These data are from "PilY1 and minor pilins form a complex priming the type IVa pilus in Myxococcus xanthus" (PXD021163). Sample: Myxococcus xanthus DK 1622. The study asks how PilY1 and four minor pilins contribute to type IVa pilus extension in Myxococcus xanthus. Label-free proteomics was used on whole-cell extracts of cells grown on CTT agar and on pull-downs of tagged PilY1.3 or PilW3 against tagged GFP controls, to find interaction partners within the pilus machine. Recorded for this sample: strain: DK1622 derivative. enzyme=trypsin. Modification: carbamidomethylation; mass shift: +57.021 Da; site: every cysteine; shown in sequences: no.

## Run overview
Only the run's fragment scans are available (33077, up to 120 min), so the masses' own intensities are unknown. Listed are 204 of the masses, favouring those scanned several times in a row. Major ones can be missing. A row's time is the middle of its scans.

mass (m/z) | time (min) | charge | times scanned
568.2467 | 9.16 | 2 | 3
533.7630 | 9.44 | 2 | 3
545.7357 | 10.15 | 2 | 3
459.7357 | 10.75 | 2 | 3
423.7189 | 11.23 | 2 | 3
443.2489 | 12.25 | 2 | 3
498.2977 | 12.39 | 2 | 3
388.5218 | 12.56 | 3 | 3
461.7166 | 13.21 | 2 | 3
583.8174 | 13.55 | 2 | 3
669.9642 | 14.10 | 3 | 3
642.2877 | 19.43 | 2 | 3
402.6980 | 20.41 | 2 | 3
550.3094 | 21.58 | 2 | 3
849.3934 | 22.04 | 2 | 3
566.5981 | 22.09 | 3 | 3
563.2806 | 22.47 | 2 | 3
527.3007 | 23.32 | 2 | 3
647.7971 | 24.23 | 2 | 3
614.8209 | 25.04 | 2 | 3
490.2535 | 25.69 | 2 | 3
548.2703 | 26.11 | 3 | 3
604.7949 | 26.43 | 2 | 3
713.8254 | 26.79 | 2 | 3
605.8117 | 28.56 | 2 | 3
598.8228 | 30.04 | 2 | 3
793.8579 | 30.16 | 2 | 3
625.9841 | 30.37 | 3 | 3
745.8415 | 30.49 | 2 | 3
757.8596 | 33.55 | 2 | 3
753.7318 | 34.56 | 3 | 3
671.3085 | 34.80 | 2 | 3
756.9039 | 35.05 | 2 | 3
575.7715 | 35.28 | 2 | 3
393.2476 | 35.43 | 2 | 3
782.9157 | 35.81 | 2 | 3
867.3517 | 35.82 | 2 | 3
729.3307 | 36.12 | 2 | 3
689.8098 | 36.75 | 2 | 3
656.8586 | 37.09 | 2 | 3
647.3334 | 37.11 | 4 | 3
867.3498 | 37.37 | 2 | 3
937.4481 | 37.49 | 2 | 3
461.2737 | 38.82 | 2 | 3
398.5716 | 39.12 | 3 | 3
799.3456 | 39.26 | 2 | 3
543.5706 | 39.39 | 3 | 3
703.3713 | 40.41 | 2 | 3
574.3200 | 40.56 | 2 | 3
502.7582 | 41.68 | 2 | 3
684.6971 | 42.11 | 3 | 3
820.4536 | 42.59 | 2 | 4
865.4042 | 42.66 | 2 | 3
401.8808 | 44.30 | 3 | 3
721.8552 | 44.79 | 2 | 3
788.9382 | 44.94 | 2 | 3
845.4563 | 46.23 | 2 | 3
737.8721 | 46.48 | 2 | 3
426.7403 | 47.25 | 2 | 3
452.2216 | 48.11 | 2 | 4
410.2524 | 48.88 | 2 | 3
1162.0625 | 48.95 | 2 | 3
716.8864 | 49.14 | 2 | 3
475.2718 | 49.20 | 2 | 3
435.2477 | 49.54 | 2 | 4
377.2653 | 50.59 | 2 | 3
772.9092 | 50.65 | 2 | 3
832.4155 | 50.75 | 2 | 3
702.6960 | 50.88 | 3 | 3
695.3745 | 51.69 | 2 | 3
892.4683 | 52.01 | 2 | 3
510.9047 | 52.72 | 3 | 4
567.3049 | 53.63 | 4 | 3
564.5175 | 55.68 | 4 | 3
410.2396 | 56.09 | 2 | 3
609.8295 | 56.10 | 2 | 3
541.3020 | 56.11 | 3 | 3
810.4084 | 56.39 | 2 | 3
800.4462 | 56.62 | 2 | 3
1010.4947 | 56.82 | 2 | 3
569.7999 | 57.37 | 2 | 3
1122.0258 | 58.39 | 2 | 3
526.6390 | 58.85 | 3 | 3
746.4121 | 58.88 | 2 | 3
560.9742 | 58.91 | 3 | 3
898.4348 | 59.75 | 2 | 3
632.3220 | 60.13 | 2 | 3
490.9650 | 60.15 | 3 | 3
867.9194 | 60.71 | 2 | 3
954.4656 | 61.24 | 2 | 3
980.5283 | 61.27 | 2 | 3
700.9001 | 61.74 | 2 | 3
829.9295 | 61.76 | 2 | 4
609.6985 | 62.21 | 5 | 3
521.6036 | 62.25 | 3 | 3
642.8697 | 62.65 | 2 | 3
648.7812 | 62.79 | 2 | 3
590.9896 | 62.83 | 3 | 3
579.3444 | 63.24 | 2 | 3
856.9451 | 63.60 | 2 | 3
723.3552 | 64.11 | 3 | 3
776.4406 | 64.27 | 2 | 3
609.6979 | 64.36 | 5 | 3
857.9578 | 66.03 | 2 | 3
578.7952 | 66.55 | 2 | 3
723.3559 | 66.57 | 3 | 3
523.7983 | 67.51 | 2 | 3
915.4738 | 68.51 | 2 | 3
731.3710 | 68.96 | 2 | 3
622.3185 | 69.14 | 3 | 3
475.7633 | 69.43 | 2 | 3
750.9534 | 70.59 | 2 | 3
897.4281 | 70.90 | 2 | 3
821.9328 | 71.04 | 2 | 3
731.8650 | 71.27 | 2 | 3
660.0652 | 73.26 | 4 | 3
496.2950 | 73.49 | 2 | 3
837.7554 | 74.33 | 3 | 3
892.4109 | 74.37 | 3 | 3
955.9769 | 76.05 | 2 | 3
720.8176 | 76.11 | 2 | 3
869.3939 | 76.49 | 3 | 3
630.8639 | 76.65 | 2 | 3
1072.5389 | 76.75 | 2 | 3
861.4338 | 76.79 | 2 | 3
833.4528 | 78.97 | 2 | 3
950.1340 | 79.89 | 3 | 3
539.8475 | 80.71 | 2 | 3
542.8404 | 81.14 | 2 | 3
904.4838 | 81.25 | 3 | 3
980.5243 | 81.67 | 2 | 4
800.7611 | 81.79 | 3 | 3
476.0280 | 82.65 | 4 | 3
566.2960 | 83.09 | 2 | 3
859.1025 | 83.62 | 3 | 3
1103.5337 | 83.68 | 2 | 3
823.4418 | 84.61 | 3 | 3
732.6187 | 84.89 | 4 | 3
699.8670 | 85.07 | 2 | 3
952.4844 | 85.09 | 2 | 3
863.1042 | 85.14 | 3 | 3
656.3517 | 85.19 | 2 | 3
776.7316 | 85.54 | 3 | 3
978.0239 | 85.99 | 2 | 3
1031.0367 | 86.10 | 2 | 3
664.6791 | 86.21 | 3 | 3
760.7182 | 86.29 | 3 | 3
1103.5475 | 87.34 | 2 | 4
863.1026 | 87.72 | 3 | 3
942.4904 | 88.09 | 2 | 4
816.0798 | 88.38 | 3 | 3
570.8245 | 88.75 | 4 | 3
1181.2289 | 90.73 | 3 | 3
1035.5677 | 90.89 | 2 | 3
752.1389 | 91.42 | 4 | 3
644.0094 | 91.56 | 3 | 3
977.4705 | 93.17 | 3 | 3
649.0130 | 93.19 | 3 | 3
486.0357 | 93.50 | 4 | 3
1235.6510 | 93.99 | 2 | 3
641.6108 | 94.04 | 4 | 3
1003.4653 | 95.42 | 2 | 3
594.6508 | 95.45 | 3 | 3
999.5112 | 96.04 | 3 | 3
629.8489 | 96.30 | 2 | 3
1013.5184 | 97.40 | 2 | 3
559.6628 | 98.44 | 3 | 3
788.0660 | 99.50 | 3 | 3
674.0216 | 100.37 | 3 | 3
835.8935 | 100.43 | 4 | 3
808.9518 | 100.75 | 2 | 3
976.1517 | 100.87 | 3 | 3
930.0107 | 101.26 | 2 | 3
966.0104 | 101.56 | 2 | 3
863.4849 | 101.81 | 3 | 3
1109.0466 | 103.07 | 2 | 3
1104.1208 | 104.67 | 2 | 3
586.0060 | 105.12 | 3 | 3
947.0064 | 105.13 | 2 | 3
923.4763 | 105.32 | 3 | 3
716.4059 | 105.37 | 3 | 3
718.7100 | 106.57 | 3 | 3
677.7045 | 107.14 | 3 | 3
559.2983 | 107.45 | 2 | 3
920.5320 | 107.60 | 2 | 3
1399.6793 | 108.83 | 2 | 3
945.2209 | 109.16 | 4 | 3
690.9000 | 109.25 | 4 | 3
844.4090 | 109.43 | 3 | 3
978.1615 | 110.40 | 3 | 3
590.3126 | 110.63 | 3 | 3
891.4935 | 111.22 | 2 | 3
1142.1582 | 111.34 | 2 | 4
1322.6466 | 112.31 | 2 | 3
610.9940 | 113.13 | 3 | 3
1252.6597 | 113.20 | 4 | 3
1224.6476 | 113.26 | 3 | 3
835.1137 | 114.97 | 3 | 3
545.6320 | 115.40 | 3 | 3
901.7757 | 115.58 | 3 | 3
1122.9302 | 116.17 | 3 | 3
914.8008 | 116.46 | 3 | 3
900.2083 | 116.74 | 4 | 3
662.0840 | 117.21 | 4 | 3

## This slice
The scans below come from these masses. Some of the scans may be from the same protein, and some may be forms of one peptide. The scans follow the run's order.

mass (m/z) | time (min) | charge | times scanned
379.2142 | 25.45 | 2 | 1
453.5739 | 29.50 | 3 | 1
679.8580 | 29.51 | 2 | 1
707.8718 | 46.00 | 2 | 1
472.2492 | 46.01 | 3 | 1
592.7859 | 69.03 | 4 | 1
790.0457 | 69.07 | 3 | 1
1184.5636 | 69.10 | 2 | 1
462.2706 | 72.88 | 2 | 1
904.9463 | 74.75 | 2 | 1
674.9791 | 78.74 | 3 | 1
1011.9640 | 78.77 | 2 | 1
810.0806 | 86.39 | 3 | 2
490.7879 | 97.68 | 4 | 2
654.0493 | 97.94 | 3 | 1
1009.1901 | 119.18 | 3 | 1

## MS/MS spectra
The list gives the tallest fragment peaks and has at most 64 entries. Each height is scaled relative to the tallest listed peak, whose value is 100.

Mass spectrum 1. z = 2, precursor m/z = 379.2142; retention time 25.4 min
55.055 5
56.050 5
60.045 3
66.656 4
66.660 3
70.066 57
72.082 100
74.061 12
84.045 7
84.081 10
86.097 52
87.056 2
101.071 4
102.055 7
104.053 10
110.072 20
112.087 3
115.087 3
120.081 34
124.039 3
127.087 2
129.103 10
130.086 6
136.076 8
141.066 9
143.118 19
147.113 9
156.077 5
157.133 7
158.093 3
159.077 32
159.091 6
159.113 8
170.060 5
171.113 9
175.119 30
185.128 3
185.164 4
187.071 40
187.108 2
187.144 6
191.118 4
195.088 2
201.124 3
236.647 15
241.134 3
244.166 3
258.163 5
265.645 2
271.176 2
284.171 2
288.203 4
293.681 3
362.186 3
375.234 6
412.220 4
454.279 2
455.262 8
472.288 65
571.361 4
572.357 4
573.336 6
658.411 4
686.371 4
Interpretation: DAVPSIR
Conf.: more likely than not
Next best: DAVPSLR - less likely
These differ only by I and L, which have the same mass.
Labelled peaks (first sequence): {"y1 +R": 175.119, "y2 +I": 288.203, "y3 +S": 375.234, "y4 +P": 472.288, "y4^2+": 236.647, "y5 +V": 571.361, "b2 +DA": 187.071, "y1-NH3": 158.093, "y2-NH3": 271.176, "y4-H2O": 454.279, "y4-NH3": 455.262, "a2": 159.077, "int(AV-CO)": 143.118, "int(AV)": 171.113, "int(SI)": 201.124, "immonium S": 60.045, "immonium P": 70.066, "immonium V": 72.082, "immonium L/I": 86.097, "immonium R-NH3": 112.087}

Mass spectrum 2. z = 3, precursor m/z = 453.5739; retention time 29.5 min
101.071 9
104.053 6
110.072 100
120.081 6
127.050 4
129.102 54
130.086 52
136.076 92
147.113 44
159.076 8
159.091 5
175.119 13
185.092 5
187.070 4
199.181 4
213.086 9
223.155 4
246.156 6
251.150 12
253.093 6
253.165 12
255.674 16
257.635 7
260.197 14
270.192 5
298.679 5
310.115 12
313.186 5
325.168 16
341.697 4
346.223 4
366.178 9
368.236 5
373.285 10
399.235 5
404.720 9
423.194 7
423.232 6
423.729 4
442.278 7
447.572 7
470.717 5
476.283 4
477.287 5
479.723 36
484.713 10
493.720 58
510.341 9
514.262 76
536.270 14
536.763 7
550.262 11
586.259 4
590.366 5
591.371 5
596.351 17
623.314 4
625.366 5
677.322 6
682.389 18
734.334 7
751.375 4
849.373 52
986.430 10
Interpretation: LREDYGDHLLK
Conf.: almost certain
Labelled peaks: {"y1 +K": 147.113, "y2 +L": 260.197, "y3 +L": 373.285, "y4 +H": 510.341, "y4^2+": 255.674, "y5 +D": 625.366, "y5^2+": 313.186, "y6 +G": 682.389, "y6^2+": 341.697, "y7^2+ +Y": 423.232, "y10^2+ +RED": 623.314, "b2 +LR": 270.192, "b3 +E": 399.235, "b4 +D": 514.262, "b4^2+": 257.635, "b5 +Y": 677.322, "b7 +GD": 849.373, "b8 +H": 986.430, "b8^2+": 493.720, "b9^2+ +L": 550.262, "y1-H2O": 129.102, "y1-NH3": 130.086, "b2-NH3": 253.165, "b8-H2O^2+": 484.713, "p-H2O^3+": 447.572, "int(HL-CO)": 223.155, "int(HL)": 251.150, "int(DH)": 253.093, "int(GDH)": 310.115, "int(DHL)": 366.178, "immonium H": 110.072, "immonium Y": 136.076}

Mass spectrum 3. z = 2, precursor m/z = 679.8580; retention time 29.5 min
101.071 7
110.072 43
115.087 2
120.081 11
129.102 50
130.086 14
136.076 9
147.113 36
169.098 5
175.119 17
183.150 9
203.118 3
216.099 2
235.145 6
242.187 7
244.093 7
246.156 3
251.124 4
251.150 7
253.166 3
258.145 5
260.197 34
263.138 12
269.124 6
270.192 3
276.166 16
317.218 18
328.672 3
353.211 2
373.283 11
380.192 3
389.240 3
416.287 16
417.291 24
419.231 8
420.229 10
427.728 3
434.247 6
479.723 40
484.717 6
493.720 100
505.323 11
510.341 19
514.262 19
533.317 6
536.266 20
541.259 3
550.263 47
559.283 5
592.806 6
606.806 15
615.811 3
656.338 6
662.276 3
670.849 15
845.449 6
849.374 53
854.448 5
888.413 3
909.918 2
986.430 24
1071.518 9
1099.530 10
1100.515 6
The same neutral mass as scan 2, in a different charge state and at about the same time. Shared peaks include scan 2's b7, b8, b8^2+, b9^2+, y1, y2, y3 and y4.
Interpretation: LREDYGDHLLK
Conf.: almost certain
Labelled peaks: {"y1 +K": 147.113, "y2 +L": 260.197, "y3 +L": 373.283, "y4 +H": 510.341, "y7 +YGD": 845.449, "b2 +LR": 270.192, "b4 +ED": 514.262, "b7 +YGD": 849.374, "b8 +H": 986.430, "b8^2+": 493.720, "b9 +L": 1099.530, "b9^2+": 550.263, "b10^2+ +L": 606.806, "y1-H2O": 129.102, "y1-NH3": 130.086, "y2-H2O": 242.187, "y9-H2O": 1071.518, "y9-H2O^2+": 536.266, "b2-NH3": 253.166, "b8-H2O^2+": 484.717, "b9-H2O^2+": 541.259, "p-H2O^2+": 670.849, "int(HL)": 251.150, "immonium H": 110.072, "immonium Y": 136.076}

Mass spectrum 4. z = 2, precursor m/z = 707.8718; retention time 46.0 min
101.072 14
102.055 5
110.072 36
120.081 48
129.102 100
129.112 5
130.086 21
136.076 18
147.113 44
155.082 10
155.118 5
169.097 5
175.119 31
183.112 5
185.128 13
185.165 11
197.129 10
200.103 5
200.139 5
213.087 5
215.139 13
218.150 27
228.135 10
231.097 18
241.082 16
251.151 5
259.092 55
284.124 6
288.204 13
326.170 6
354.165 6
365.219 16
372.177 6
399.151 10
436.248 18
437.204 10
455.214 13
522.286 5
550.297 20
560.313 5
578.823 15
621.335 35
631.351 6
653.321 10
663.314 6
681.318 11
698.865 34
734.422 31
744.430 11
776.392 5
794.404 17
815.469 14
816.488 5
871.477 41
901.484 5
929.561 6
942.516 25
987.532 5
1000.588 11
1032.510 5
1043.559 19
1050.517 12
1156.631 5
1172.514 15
Interpretation: EELTAHLAGQFAK
Conf.: almost certain
Labelled peaks: {"y1 +K": 147.113, "y2 +A": 218.150, "y3 +F": 365.219, "y5 +GQ": 550.297, "y6 +A": 621.335, "y7 +L": 734.422, "y8 +H": 871.477, "y8^2+": 436.248, "y9 +A": 942.516, "y10 +T": 1043.559, "y10^2+": 522.286, "y11^2+ +L": 578.823, "b2 +EE": 259.092, "b3 +L": 372.177, "b6 +TAH": 681.318, "b7 +L": 794.404, "b10 +AGQ": 1050.517, "y1-H2O": 129.102, "y1-NH3": 130.086, "y2-H2O": 200.139, "b2-H2O": 241.082, "b3-H2O": 354.165, "b4-H2O": 455.214, "b6-H2O": 663.314, "b7-H2O": 776.392, "b10-H2O": 1032.510, "a1": 102.055, "a2": 231.097, "a6": 653.321, "p-H2O^2+": 698.865, "int(LA)": 185.128, "int(LT-H2O)": 197.129, "int(LT)": 215.139, "int(HL)": 251.151, "immonium Q": 101.072, "immonium H": 110.072, "immonium F": 120.081}

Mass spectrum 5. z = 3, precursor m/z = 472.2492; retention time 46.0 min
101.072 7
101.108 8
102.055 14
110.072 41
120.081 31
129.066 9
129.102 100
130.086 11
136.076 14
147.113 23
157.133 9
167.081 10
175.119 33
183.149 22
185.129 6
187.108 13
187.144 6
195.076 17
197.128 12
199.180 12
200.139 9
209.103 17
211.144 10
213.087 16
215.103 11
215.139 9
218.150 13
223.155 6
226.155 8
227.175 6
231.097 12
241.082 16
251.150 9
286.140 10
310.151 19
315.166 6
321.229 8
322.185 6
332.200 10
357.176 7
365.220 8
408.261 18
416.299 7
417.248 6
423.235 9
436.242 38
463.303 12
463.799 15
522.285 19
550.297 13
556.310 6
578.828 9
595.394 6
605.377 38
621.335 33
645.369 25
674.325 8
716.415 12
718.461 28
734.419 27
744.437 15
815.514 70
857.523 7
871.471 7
Same neutral mass as scan 4, in a different charge state and at about the same time. Recurring here: that scan's y3, y5, y6, y7, y8, y8^2+, y10^2+ and y11^2+.
Interpretation: EELTAHLAGQFAK
Conf.: almost certain
Labelled peaks: {"y1 +K": 147.113, "y2 +A": 218.150, "y3 +F": 365.220, "y5 +GQ": 550.297, "y6 +A": 621.335, "y7 +L": 734.419, "y8 +H": 871.471, "y8^2+": 436.242, "y10^2+ +TA": 522.285, "y11^2+ +L": 578.828, "y1-H2O": 129.102, "y1-NH3": 130.086, "y2-H2O": 200.139, "b2-H2O": 241.082, "a1": 102.055, "a2": 231.097, "int(TAH)": 310.151, "int(AHL)": 322.185, "int(LTAH)": 423.235, "immonium Q": 101.072, "immonium K": 101.108, "immonium H": 110.072, "immonium F": 120.081}

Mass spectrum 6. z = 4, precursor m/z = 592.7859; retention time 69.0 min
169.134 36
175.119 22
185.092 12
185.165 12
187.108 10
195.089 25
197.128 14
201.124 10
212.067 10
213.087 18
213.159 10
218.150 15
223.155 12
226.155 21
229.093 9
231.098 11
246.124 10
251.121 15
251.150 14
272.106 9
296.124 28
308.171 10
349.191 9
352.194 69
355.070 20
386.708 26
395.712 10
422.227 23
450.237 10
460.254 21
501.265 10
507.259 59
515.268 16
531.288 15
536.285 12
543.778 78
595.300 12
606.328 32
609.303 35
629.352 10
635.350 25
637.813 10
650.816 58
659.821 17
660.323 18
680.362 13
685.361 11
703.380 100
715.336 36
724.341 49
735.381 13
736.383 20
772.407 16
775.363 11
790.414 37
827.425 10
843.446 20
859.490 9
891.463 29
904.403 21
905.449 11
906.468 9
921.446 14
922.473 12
Interpretation: HGLEVVHAWGMTEMSPVGTMAK
Conf.: almost certain
Labelled peaks: {"y2 +AK": 218.150, "y3 +M": 349.191, "y4 +T": 450.237, "y5 +G": 507.259, "y6 +V": 606.328, "y7 +P": 703.380, "y7^2+": 352.194, "y8 +S": 790.414, "y8^2+": 395.712, "y9 +M": 921.446, "b2 +HG": 195.089, "b3 +L": 308.171, "b5 +EV": 536.285, "b6 +V": 635.350, "b7 +H": 772.407, "b7^2+": 386.708, "b8 +A": 843.446, "b8^2+": 422.227, "b9^2+ +W": 515.268, "b10^2+ +G": 543.778, "b11^2+ +M": 609.303, "b12^2+ +T": 659.821, "b13^2+ +E": 724.341, "y2-NH3": 201.124, "b12-H2O^2+": 650.816, "b13-H2O^2+": 715.336, "int(PV-CO)": 169.134, "int(SP)": 185.092, "int(PV)": 197.128, "int(TE-H2O)": 213.087, "int(TE)": 231.098, "b12^2+ iso1": 660.323}

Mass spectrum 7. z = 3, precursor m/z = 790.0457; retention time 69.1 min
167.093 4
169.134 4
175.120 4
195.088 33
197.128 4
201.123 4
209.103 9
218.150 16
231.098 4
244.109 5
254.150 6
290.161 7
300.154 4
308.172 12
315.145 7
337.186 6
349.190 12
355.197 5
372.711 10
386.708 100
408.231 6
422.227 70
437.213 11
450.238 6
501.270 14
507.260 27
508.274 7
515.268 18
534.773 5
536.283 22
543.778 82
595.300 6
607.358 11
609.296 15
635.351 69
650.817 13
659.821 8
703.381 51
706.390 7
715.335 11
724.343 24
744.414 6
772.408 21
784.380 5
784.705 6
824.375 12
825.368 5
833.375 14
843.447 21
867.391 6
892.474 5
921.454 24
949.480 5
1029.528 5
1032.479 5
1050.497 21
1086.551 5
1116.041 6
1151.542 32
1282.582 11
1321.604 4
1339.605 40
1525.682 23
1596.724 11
The same neutral mass as scan 6, in a different charge state and at about the same time. Recurring here: that scan's b12^2+, b13^2+, y2, y3, y4, y5, y7 and y9.
Interpretation: HGLEVVHAWGMTEMSPVGTMAK
Conf.: almost certain
Labelled peaks: {"y2 +AK": 218.150, "y3 +M": 349.190, "y4 +T": 450.238, "y5 +G": 507.260, "y7 +PV": 703.381, "y9 +MS": 921.454, "y10 +E": 1050.497, "y11 +T": 1151.542, "y12 +M": 1282.582, "y13 +G": 1339.605, "y14 +W": 1525.682, "y15 +A": 1596.724, "y16^2+ +H": 867.391, "y21^2+": 1116.041, "b2 +HG": 195.088, "b3 +L": 308.172, "b4 +E": 437.213, "b5 +V": 536.283, "b6 +V": 635.351, "b7 +H": 772.408, "b7^2+": 386.708, "b8 +A": 843.447, "b8^2+": 422.227, "b9 +W": 1029.528, "b9^2+": 515.268, "b10 +G": 1086.551, "b10^2+": 543.778, "b11^2+ +M": 609.296, "b12^2+ +T": 659.821, "b13^2+ +E": 724.343, "b15^2+ +MS": 833.375, "y2-NH3": 201.123, "y10-H2O": 1032.479, "y13-H2O": 1321.604, "b3-H2O": 290.161, "b10-H2O^2+": 534.773, "b12-H2O^2+": 650.817, "b13-H2O^2+": 715.335, "b15-H2O^2+": 824.375, "a2": 167.093, "a6": 607.358, "a7": 744.414, "int(PV-CO)": 169.134, "int(PV)": 197.128, "int(HA)": 209.103, "int(TE)": 231.098, "int(WG)": 244.109, "int(PVG)": 254.150, "int(GLE)": 300.154, "int(AWG)": 315.145, "int(PVGT)": 355.197}

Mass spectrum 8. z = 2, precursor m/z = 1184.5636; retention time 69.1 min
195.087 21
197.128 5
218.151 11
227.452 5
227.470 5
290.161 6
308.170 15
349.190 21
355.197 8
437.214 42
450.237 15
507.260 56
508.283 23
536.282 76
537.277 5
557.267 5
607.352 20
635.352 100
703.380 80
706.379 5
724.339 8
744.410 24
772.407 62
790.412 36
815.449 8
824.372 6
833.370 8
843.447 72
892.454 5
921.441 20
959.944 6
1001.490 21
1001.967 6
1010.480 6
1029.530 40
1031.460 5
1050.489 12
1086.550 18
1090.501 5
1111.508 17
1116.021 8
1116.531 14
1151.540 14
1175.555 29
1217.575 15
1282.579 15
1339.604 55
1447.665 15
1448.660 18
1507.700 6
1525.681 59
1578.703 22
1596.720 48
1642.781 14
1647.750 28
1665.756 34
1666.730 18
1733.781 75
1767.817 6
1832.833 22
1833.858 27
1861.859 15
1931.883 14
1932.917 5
The same neutral mass as scan 6, in a different charge state and at about the same time. Recurring here: that scan's b13^2+, y2, y3, y4, y5, y7, y8 and y9.
Interpretation: HGLEVVHAWGMTEMSPVGTMAK
Conf.: almost certain
Labelled peaks: {"y2 +AK": 218.151, "y3 +M": 349.190, "y4 +T": 450.237, "y5 +G": 507.260, "y7 +PV": 703.380, "y8 +S": 790.412, "y9 +M": 921.441, "y10 +E": 1050.489, "y11 +T": 1151.540, "y12 +M": 1282.579, "y13 +G": 1339.604, "y14 +W": 1525.681, "y15 +A": 1596.720, "y16 +H": 1733.781, "y17 +V": 1832.833, "y18 +V": 1931.883, "y21^2+ +GLE": 1116.021, "b2 +HG": 195.087, "b3 +L": 308.170, "b4 +E": 437.214, "b5 +V": 536.282, "b6 +V": 635.352, "b7 +H": 772.407, "b8 +A": 843.447, "b9 +W": 1029.530, "b10 +G": 1086.550, "b11 +M": 1217.575, "b13 +TE": 1447.665, "b13^2+": 724.339, "b14 +M": 1578.703, "b15 +S": 1665.756, "b15^2+": 833.370, "b17 +PV": 1861.859, "b18^2+ +G": 959.944, "b19^2+ +T": 1010.480, "b21^2+ +MA": 1111.508, "b3-H2O": 290.161, "b15-H2O": 1647.750, "b15-H2O^2+": 824.372, "a5": 508.283, "a6": 607.352, "a7": 744.410, "a8": 815.449, "p-H2O^2+": 1175.555, "int(PV)": 197.128, "int(PVGT)": 355.197, "y21^2+ iso1": 1116.531, "b13 iso1": 1448.660}

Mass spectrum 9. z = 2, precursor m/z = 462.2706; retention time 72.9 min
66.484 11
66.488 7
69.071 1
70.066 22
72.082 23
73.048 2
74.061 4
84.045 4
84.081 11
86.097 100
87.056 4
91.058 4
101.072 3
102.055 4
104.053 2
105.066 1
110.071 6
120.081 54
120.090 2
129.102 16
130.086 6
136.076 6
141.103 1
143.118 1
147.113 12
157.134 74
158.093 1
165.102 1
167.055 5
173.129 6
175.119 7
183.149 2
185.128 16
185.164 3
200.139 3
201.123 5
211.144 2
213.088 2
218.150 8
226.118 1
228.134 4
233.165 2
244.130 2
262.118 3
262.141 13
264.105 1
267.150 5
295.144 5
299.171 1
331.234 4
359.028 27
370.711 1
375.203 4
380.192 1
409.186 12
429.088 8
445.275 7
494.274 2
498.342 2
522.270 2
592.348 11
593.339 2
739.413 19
Interpretation: ALFFNLAK
Conf.: almost certain
Labelled peaks: {"y1 +K": 147.113, "y2 +A": 218.150, "y3 +L": 331.234, "y4 +N": 445.275, "y5 +F": 592.348, "y6 +F": 739.413, "b2 +AL": 185.128, "y1-H2O": 129.102, "y1-NH3": 130.086, "y2-H2O": 200.139, "y2-NH3": 201.123, "a2": 157.134, "int(NL)": 228.134, "int(FN)": 262.118, "int(FF-CO)": 267.150, "int(FF)": 295.144, "int(NLA)": 299.171, "int(FNL)": 375.203, "int(FFN)": 409.186, "int(LFFN)": 522.270, "immonium K-NH3": 84.081, "immonium L/I": 86.097, "immonium N": 87.056, "immonium F": 120.081}

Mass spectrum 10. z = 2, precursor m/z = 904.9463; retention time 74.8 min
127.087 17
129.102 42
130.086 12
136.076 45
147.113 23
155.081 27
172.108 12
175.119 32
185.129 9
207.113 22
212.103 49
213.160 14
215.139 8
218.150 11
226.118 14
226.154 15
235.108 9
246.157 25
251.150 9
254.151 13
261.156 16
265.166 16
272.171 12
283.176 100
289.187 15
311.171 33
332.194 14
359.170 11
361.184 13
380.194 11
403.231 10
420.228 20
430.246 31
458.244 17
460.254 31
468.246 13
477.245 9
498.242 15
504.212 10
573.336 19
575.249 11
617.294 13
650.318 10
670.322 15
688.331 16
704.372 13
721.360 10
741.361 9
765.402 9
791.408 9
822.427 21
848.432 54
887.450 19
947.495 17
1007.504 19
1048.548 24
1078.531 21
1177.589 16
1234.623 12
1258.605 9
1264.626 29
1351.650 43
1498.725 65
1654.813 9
Interpretation: GPGVFSSETVGSMLGAANK
Conf.: almost certain
Labelled peaks: {"y1 +K": 147.113, "y2 +N": 261.156, "y3 +A": 332.194, "y4 +A": 403.231, "y5 +G": 460.254, "y6 +L": 573.336, "y7 +M": 704.372, "y8 +S": 791.408, "y9 +G": 848.432, "y10 +V": 947.495, "y11 +T": 1048.548, "y12 +E": 1177.589, "y13 +S": 1264.626, "y14 +S": 1351.650, "y15 +F": 1498.725, "y17 +GV": 1654.813, "b2 +GP": 155.081, "b3 +G": 212.103, "b4 +V": 311.171, "b5 +F": 458.244, "y1-H2O": 129.102, "y1-NH3": 130.086, "a2": 127.087, "a4": 283.176, "a5": 430.246, "int(FS-CO)": 207.113, "int(FS)": 235.108, "int(PGV)": 254.151}

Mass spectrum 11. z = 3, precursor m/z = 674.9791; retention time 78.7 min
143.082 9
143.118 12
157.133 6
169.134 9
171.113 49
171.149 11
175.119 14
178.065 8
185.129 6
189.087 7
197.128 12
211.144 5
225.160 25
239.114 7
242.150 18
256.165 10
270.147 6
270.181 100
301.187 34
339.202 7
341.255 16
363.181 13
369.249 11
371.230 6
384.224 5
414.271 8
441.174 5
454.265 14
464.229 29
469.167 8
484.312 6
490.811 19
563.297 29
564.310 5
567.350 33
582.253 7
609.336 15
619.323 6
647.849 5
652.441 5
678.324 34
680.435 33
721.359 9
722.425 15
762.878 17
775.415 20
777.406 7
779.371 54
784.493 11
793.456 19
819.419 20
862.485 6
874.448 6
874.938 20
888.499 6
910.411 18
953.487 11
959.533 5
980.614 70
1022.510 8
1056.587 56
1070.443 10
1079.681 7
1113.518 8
Interpretation: STVLHALACCMTDVTGMR
Conf.: almost certain
Labelled peaks: {"y1 +R": 175.119, "y3 +GM": 363.181, "y4 +T": 464.229, "y5 +V": 563.297, "y6 +D": 678.324, "y7 +T": 779.371, "y8 +M": 910.411, "y9 +C": 1070.443, "b2 +ST": 189.087, "b6": 609.336, "b7 +L": 722.425, "b8 +A": 793.456, "b9 +C": 953.487, "b10 +C": 1113.518, "b3-H2O": 270.147, "int(ALA)": 256.165}

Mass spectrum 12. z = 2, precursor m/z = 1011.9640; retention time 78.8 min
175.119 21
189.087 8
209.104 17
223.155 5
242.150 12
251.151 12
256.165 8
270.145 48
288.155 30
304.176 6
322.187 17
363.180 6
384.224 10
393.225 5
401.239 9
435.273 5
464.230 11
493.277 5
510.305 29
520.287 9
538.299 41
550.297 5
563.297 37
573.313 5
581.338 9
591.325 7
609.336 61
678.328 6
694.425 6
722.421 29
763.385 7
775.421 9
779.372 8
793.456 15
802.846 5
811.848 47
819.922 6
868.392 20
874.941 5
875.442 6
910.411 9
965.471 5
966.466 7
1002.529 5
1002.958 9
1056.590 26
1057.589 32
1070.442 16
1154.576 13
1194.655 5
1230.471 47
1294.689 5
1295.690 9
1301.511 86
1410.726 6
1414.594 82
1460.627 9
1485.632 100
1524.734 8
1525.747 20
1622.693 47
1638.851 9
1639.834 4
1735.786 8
The same neutral mass as scan 11, at another charge and at about the same time. Recurring here: that scan's y1, y3, y4, y5, y6, y7, y8 and y9.
Interpretation: STVLHALACCMTDVTGMR
Conf.: almost certain
Labelled peaks: {"y1 +R": 175.119, "y3 +GM": 363.180, "y4 +T": 464.230, "y5 +V": 563.297, "y6 +D": 678.328, "y7 +T": 779.372, "y8 +M": 910.411, "y9 +C": 1070.442, "y10 +C": 1230.471, "y11 +A": 1301.511, "y12 +L": 1414.594, "y13 +A": 1485.632, "y14 +H": 1622.693, "y14^2+": 811.848, "y15 +L": 1735.786, "y15^2+": 868.392, "b2 +ST": 189.087, "b3 +V": 288.155, "b4 +L": 401.239, "b5 +H": 538.299, "b6 +A": 609.336, "b7 +L": 722.421, "b8 +A": 793.456, "b13": 1460.627, "y14-H2O^2+": 802.846, "b3-H2O": 270.145, "b5-H2O": 520.287, "b6-H2O": 591.325, "a5": 510.305, "a6": 581.338, "a7": 694.425, "p-H2O^2+": 1002.958, "int(HA)": 209.104, "int(LH-CO)": 223.155, "int(LH)": 251.151, "int(ALA)": 256.165, "int(LHA)": 322.187, "int(HALA)": 393.225, "int(LHAL)": 435.273}

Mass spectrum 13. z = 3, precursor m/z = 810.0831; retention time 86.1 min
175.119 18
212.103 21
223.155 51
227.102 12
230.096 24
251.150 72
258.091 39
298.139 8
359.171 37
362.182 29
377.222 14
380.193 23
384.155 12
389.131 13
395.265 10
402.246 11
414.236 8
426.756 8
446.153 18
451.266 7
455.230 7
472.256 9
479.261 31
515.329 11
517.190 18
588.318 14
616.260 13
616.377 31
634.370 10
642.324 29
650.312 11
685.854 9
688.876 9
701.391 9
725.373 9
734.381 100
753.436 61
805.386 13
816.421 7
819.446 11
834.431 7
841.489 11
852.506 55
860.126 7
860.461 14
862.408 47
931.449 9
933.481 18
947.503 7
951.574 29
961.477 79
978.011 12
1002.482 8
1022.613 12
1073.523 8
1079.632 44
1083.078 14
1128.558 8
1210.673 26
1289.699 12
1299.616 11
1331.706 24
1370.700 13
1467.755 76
Interpretation: HLEVYYGVPCMGAVVHTLNLR
Conf.: almost certain
Labelled peaks: {"y1 +R": 175.119, "y3 +NL": 402.246, "y4 +L": 515.329, "y5 +T": 616.377, "y6 +H": 753.436, "y6^2+": 377.222, "y7 +V": 852.506, "y7^2+": 426.756, "y8 +V": 951.574, "y9 +A": 1022.613, "y10 +G": 1079.632, "y11 +M": 1210.673, "y12 +C": 1370.700, "y12^2+": 685.854, "y13 +P": 1467.755, "y13^2+": 734.381, "b2 +HL": 251.150, "b3 +E": 380.193, "b4 +V": 479.261, "b5 +Y": 642.324, "b6 +Y": 805.386, "b7 +G": 862.408, "b8 +V": 961.477, "y13-H2O^2+": 725.373, "b3-H2O": 362.182, "a2": 223.155, "a4": 451.266, "a8": 933.481, "int(PC-CO)": 230.096, "int(PC)": 258.091, "int(YYG)": 384.155, "int(PCM)": 389.131, "int(PCMG)": 446.153, "int(PCMGA)": 517.190, "int(PCMGAV)": 616.260}

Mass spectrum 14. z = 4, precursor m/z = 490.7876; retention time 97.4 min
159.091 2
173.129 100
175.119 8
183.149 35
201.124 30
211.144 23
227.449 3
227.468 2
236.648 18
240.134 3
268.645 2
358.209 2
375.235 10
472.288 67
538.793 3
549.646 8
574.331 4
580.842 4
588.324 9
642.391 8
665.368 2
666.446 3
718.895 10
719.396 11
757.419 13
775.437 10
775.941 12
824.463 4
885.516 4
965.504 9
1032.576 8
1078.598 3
Interpretation: SLLPLFEKFKDAVPSIR
Conf.: almost certain
Labelled peaks: {"y1 +R": 175.119, "y3 +SI": 375.235, "y4 +P": 472.288, "y4^2+": 236.648, "y6 +AV": 642.391, "y7 +D": 757.419, "y8 +K": 885.516, "y9 +F": 1032.576, "y10^2+ +K": 580.842, "y12^2+ +FE": 718.895, "y13^2+ +L": 775.437, "y14^3+ +P": 549.646, "b2 +SL": 201.124, "y3-NH3": 358.209, "a2": 173.129, "int(LP-CO)": 183.149, "int(LP)": 211.144, "y12^2+ iso1": 719.396, "y13^2+ iso1": 775.941}

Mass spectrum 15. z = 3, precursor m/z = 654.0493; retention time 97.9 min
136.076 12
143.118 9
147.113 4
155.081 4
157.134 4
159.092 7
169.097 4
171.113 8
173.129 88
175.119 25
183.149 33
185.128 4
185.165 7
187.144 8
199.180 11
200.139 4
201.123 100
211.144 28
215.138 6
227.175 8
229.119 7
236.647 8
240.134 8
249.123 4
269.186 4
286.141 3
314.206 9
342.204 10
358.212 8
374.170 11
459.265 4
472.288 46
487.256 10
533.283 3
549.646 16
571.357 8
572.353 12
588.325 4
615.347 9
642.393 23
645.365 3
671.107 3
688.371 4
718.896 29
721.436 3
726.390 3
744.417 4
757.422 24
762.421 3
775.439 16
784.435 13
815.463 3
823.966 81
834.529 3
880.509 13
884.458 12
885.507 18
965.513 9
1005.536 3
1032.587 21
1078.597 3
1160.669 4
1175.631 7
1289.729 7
Same neutral mass as scan 14, at another charge. Recurring here: scan 14's y4^2+, y6, y7, y8, y9, y12^2+, y13^2+ and y14^3+.
Interpretation: SLLPLFEKFKDAVPSIR
Conf.: almost certain
Labelled peaks: {"y1 +R": 175.119, "y4 +PSI": 472.288, "y4^2+": 236.647, "y5 +V": 571.357, "y6 +A": 642.393, "y7 +D": 757.422, "y8 +K": 885.507, "y9 +F": 1032.587, "y10 +K": 1160.669, "y11 +E": 1289.729, "y11^2+": 645.365, "y12^2+ +F": 718.896, "y13^2+ +L": 775.439, "y14^2+ +P": 823.966, "y14^3+": 549.646, "y15^2+ +L": 880.509, "b2 +SL": 201.123, "b3 +L": 314.206, "y3-NH3": 358.212, "y14-NH3^2+": 815.463, "a2": 173.129, "int(AV-CO)": 143.118, "int(AV)": 171.113, "int(LP-CO)": 183.149, "int(LL-CO)": 199.180, "int(LP)": 211.144, "int(LL)": 227.175, "int(DAV)": 286.141, "int(PLFE)": 487.256, "int(PLFEK)": 615.347, "int(PLFEKF)": 762.421}

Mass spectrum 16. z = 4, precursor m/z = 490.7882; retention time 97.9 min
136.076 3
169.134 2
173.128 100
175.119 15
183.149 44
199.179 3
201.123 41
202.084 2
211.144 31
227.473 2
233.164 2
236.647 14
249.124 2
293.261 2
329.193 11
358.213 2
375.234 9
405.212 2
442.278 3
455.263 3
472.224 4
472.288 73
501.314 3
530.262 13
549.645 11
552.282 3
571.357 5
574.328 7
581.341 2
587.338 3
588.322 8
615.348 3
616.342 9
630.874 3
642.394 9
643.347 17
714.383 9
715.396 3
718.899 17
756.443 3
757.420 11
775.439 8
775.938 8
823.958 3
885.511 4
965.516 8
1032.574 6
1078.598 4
The same neutral mass as scan 15, at another charge and at about the same time. Shared peaks include scan 15's y5, y6, y7, y8, y9, y12^2+, y13^2+ and y14^3+.
Interpretation: SLLPLFEKFKDAVPSIR
Conf.: almost certain
Labelled peaks: {"y1 +R": 175.119, "y3 +SI": 375.234, "y4 +P": 472.288, "y4^2+": 236.647, "y5 +V": 571.357, "y6 +A": 642.394, "y7 +D": 757.420, "y8 +K": 885.511, "y9 +F": 1032.574, "y12^2+ +FEK": 718.899, "y13^2+ +L": 775.439, "y14^3+ +P": 549.645, "y15^3+ +L": 587.338, "b2 +SL": 201.123, "y4-NH3": 455.263, "a2": 173.128, "int(LP-CO)": 183.149, "int(LP)": 211.144, "int(PLF)": 358.213, "int(FEK)": 405.212, "int(FEKF)": 552.282, "int(PLFEK)": 615.348, "y13^2+ iso1": 775.938}

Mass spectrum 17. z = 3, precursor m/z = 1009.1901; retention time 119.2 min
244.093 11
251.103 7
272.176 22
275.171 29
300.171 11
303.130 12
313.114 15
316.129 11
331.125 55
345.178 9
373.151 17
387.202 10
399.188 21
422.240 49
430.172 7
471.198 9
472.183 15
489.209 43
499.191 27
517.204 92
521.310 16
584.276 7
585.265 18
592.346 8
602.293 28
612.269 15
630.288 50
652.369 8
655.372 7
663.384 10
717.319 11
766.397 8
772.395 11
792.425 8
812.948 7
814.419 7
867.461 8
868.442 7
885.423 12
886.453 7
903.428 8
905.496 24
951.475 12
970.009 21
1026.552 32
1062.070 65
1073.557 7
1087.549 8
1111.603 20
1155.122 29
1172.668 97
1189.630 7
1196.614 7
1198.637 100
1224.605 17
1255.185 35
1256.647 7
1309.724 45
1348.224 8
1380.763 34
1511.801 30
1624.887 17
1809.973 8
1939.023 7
Interpretation: SGGEWISSVALENALMAHPAVLEAAVFAGK
Conf.: almost certain
Labelled peaks: {"y3 +AGK": 275.171, "y4 +F": 422.240, "y5 +V": 521.310, "y6 +A": 592.346, "y7 +A": 663.384, "y8 +E": 792.425, "y12": 1172.668, "y13 +H": 1309.724, "y13^2+": 655.372, "y14 +A": 1380.763, "y15 +M": 1511.801, "y16 +L": 1624.887, "y16^2+": 812.948, "y18 +NA": 1809.973, "y19 +E": 1939.023, "y19^2+": 970.009, "y20^2+ +L": 1026.552, "y21^2+ +A": 1062.070, "y22^2+ +V": 1111.603, "y23^2+ +S": 1155.122, "y24^2+ +S": 1198.637, "y25^2+ +I": 1255.185, "y26^2+ +W": 1348.224, "b4": 331.125, "b5 +W": 517.204, "b6 +I": 630.288, "b7 +S": 717.319, "b9 +SV": 903.428, "b11 +AL": 1087.549, "y24-H2O^2+": 1189.630, "b4-H2O": 313.114, "b5-H2O": 499.191, "a4": 303.130, "a5": 489.209, "a6": 602.293, "int(EN)": 244.093, "int(WI-CO)": 272.176, "int(WI)": 300.171, "int(EW)": 316.129, "int(SSVA)": 345.178, "int(GEW)": 373.151, "int(WIS)": 387.202, "int(GGEW)": 430.172}

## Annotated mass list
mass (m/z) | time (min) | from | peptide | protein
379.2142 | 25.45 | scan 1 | DAVPSIR (I or L uncertain) | alkK
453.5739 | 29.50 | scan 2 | LREDYGDHLLK | alkK
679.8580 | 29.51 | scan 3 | LREDYGDHLLK | alkK
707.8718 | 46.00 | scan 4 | EELTAHLAGQFAK | alkK
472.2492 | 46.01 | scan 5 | EELTAHLAGQFAK | alkK
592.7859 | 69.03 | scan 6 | HGLEVVHAWGMTEMSPVGTMAK | alkK
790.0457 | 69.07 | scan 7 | HGLEVVHAWGMTEMSPVGTMAK | alkK
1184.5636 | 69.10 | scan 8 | HGLEVVHAWGMTEMSPVGTMAK | alkK
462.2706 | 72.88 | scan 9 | ALFFNLAK | FliP/MopC/SpaP family protein (Q1D9K6)
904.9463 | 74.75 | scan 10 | GPGVFSSETVGSMLGAANK | FliP/MopC/SpaP family protein (Q1D9K6)
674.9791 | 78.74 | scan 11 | STVLHALACCMTDVTGMR | alkK
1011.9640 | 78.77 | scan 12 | STVLHALACCMTDVTGMR | alkK
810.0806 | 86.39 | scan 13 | HLEVYYGVPCMGAVVHTLNLR | alkK
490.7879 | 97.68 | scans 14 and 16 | SLLPLFEKFKDAVPSIR | alkK
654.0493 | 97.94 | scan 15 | SLLPLFEKFKDAVPSIR | alkK
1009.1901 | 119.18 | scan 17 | SGGEWISSVALENALMAHPAVLEAAVFAGK | alkK

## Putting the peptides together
- Scans 1, 2, 3, 4, 5, 6, 7, 8, 11, 12, 13, 14, 15, 16 and 17: 8 peptides of Medium-chain fatty acid--CoA ligase (alkK, Q1CYM5). These scans cover residues 78-98, 121-137, 198-215, 317-338, 439-468, 491-503 and 529-539 of its 547 residues.
- Scans 9 and 10: 2 peptides of FliP/MopC/SpaP family protein (MXAN_2447, Q1D9K6). These scans cover residues 94-112 and 131-138 of its 231 residues.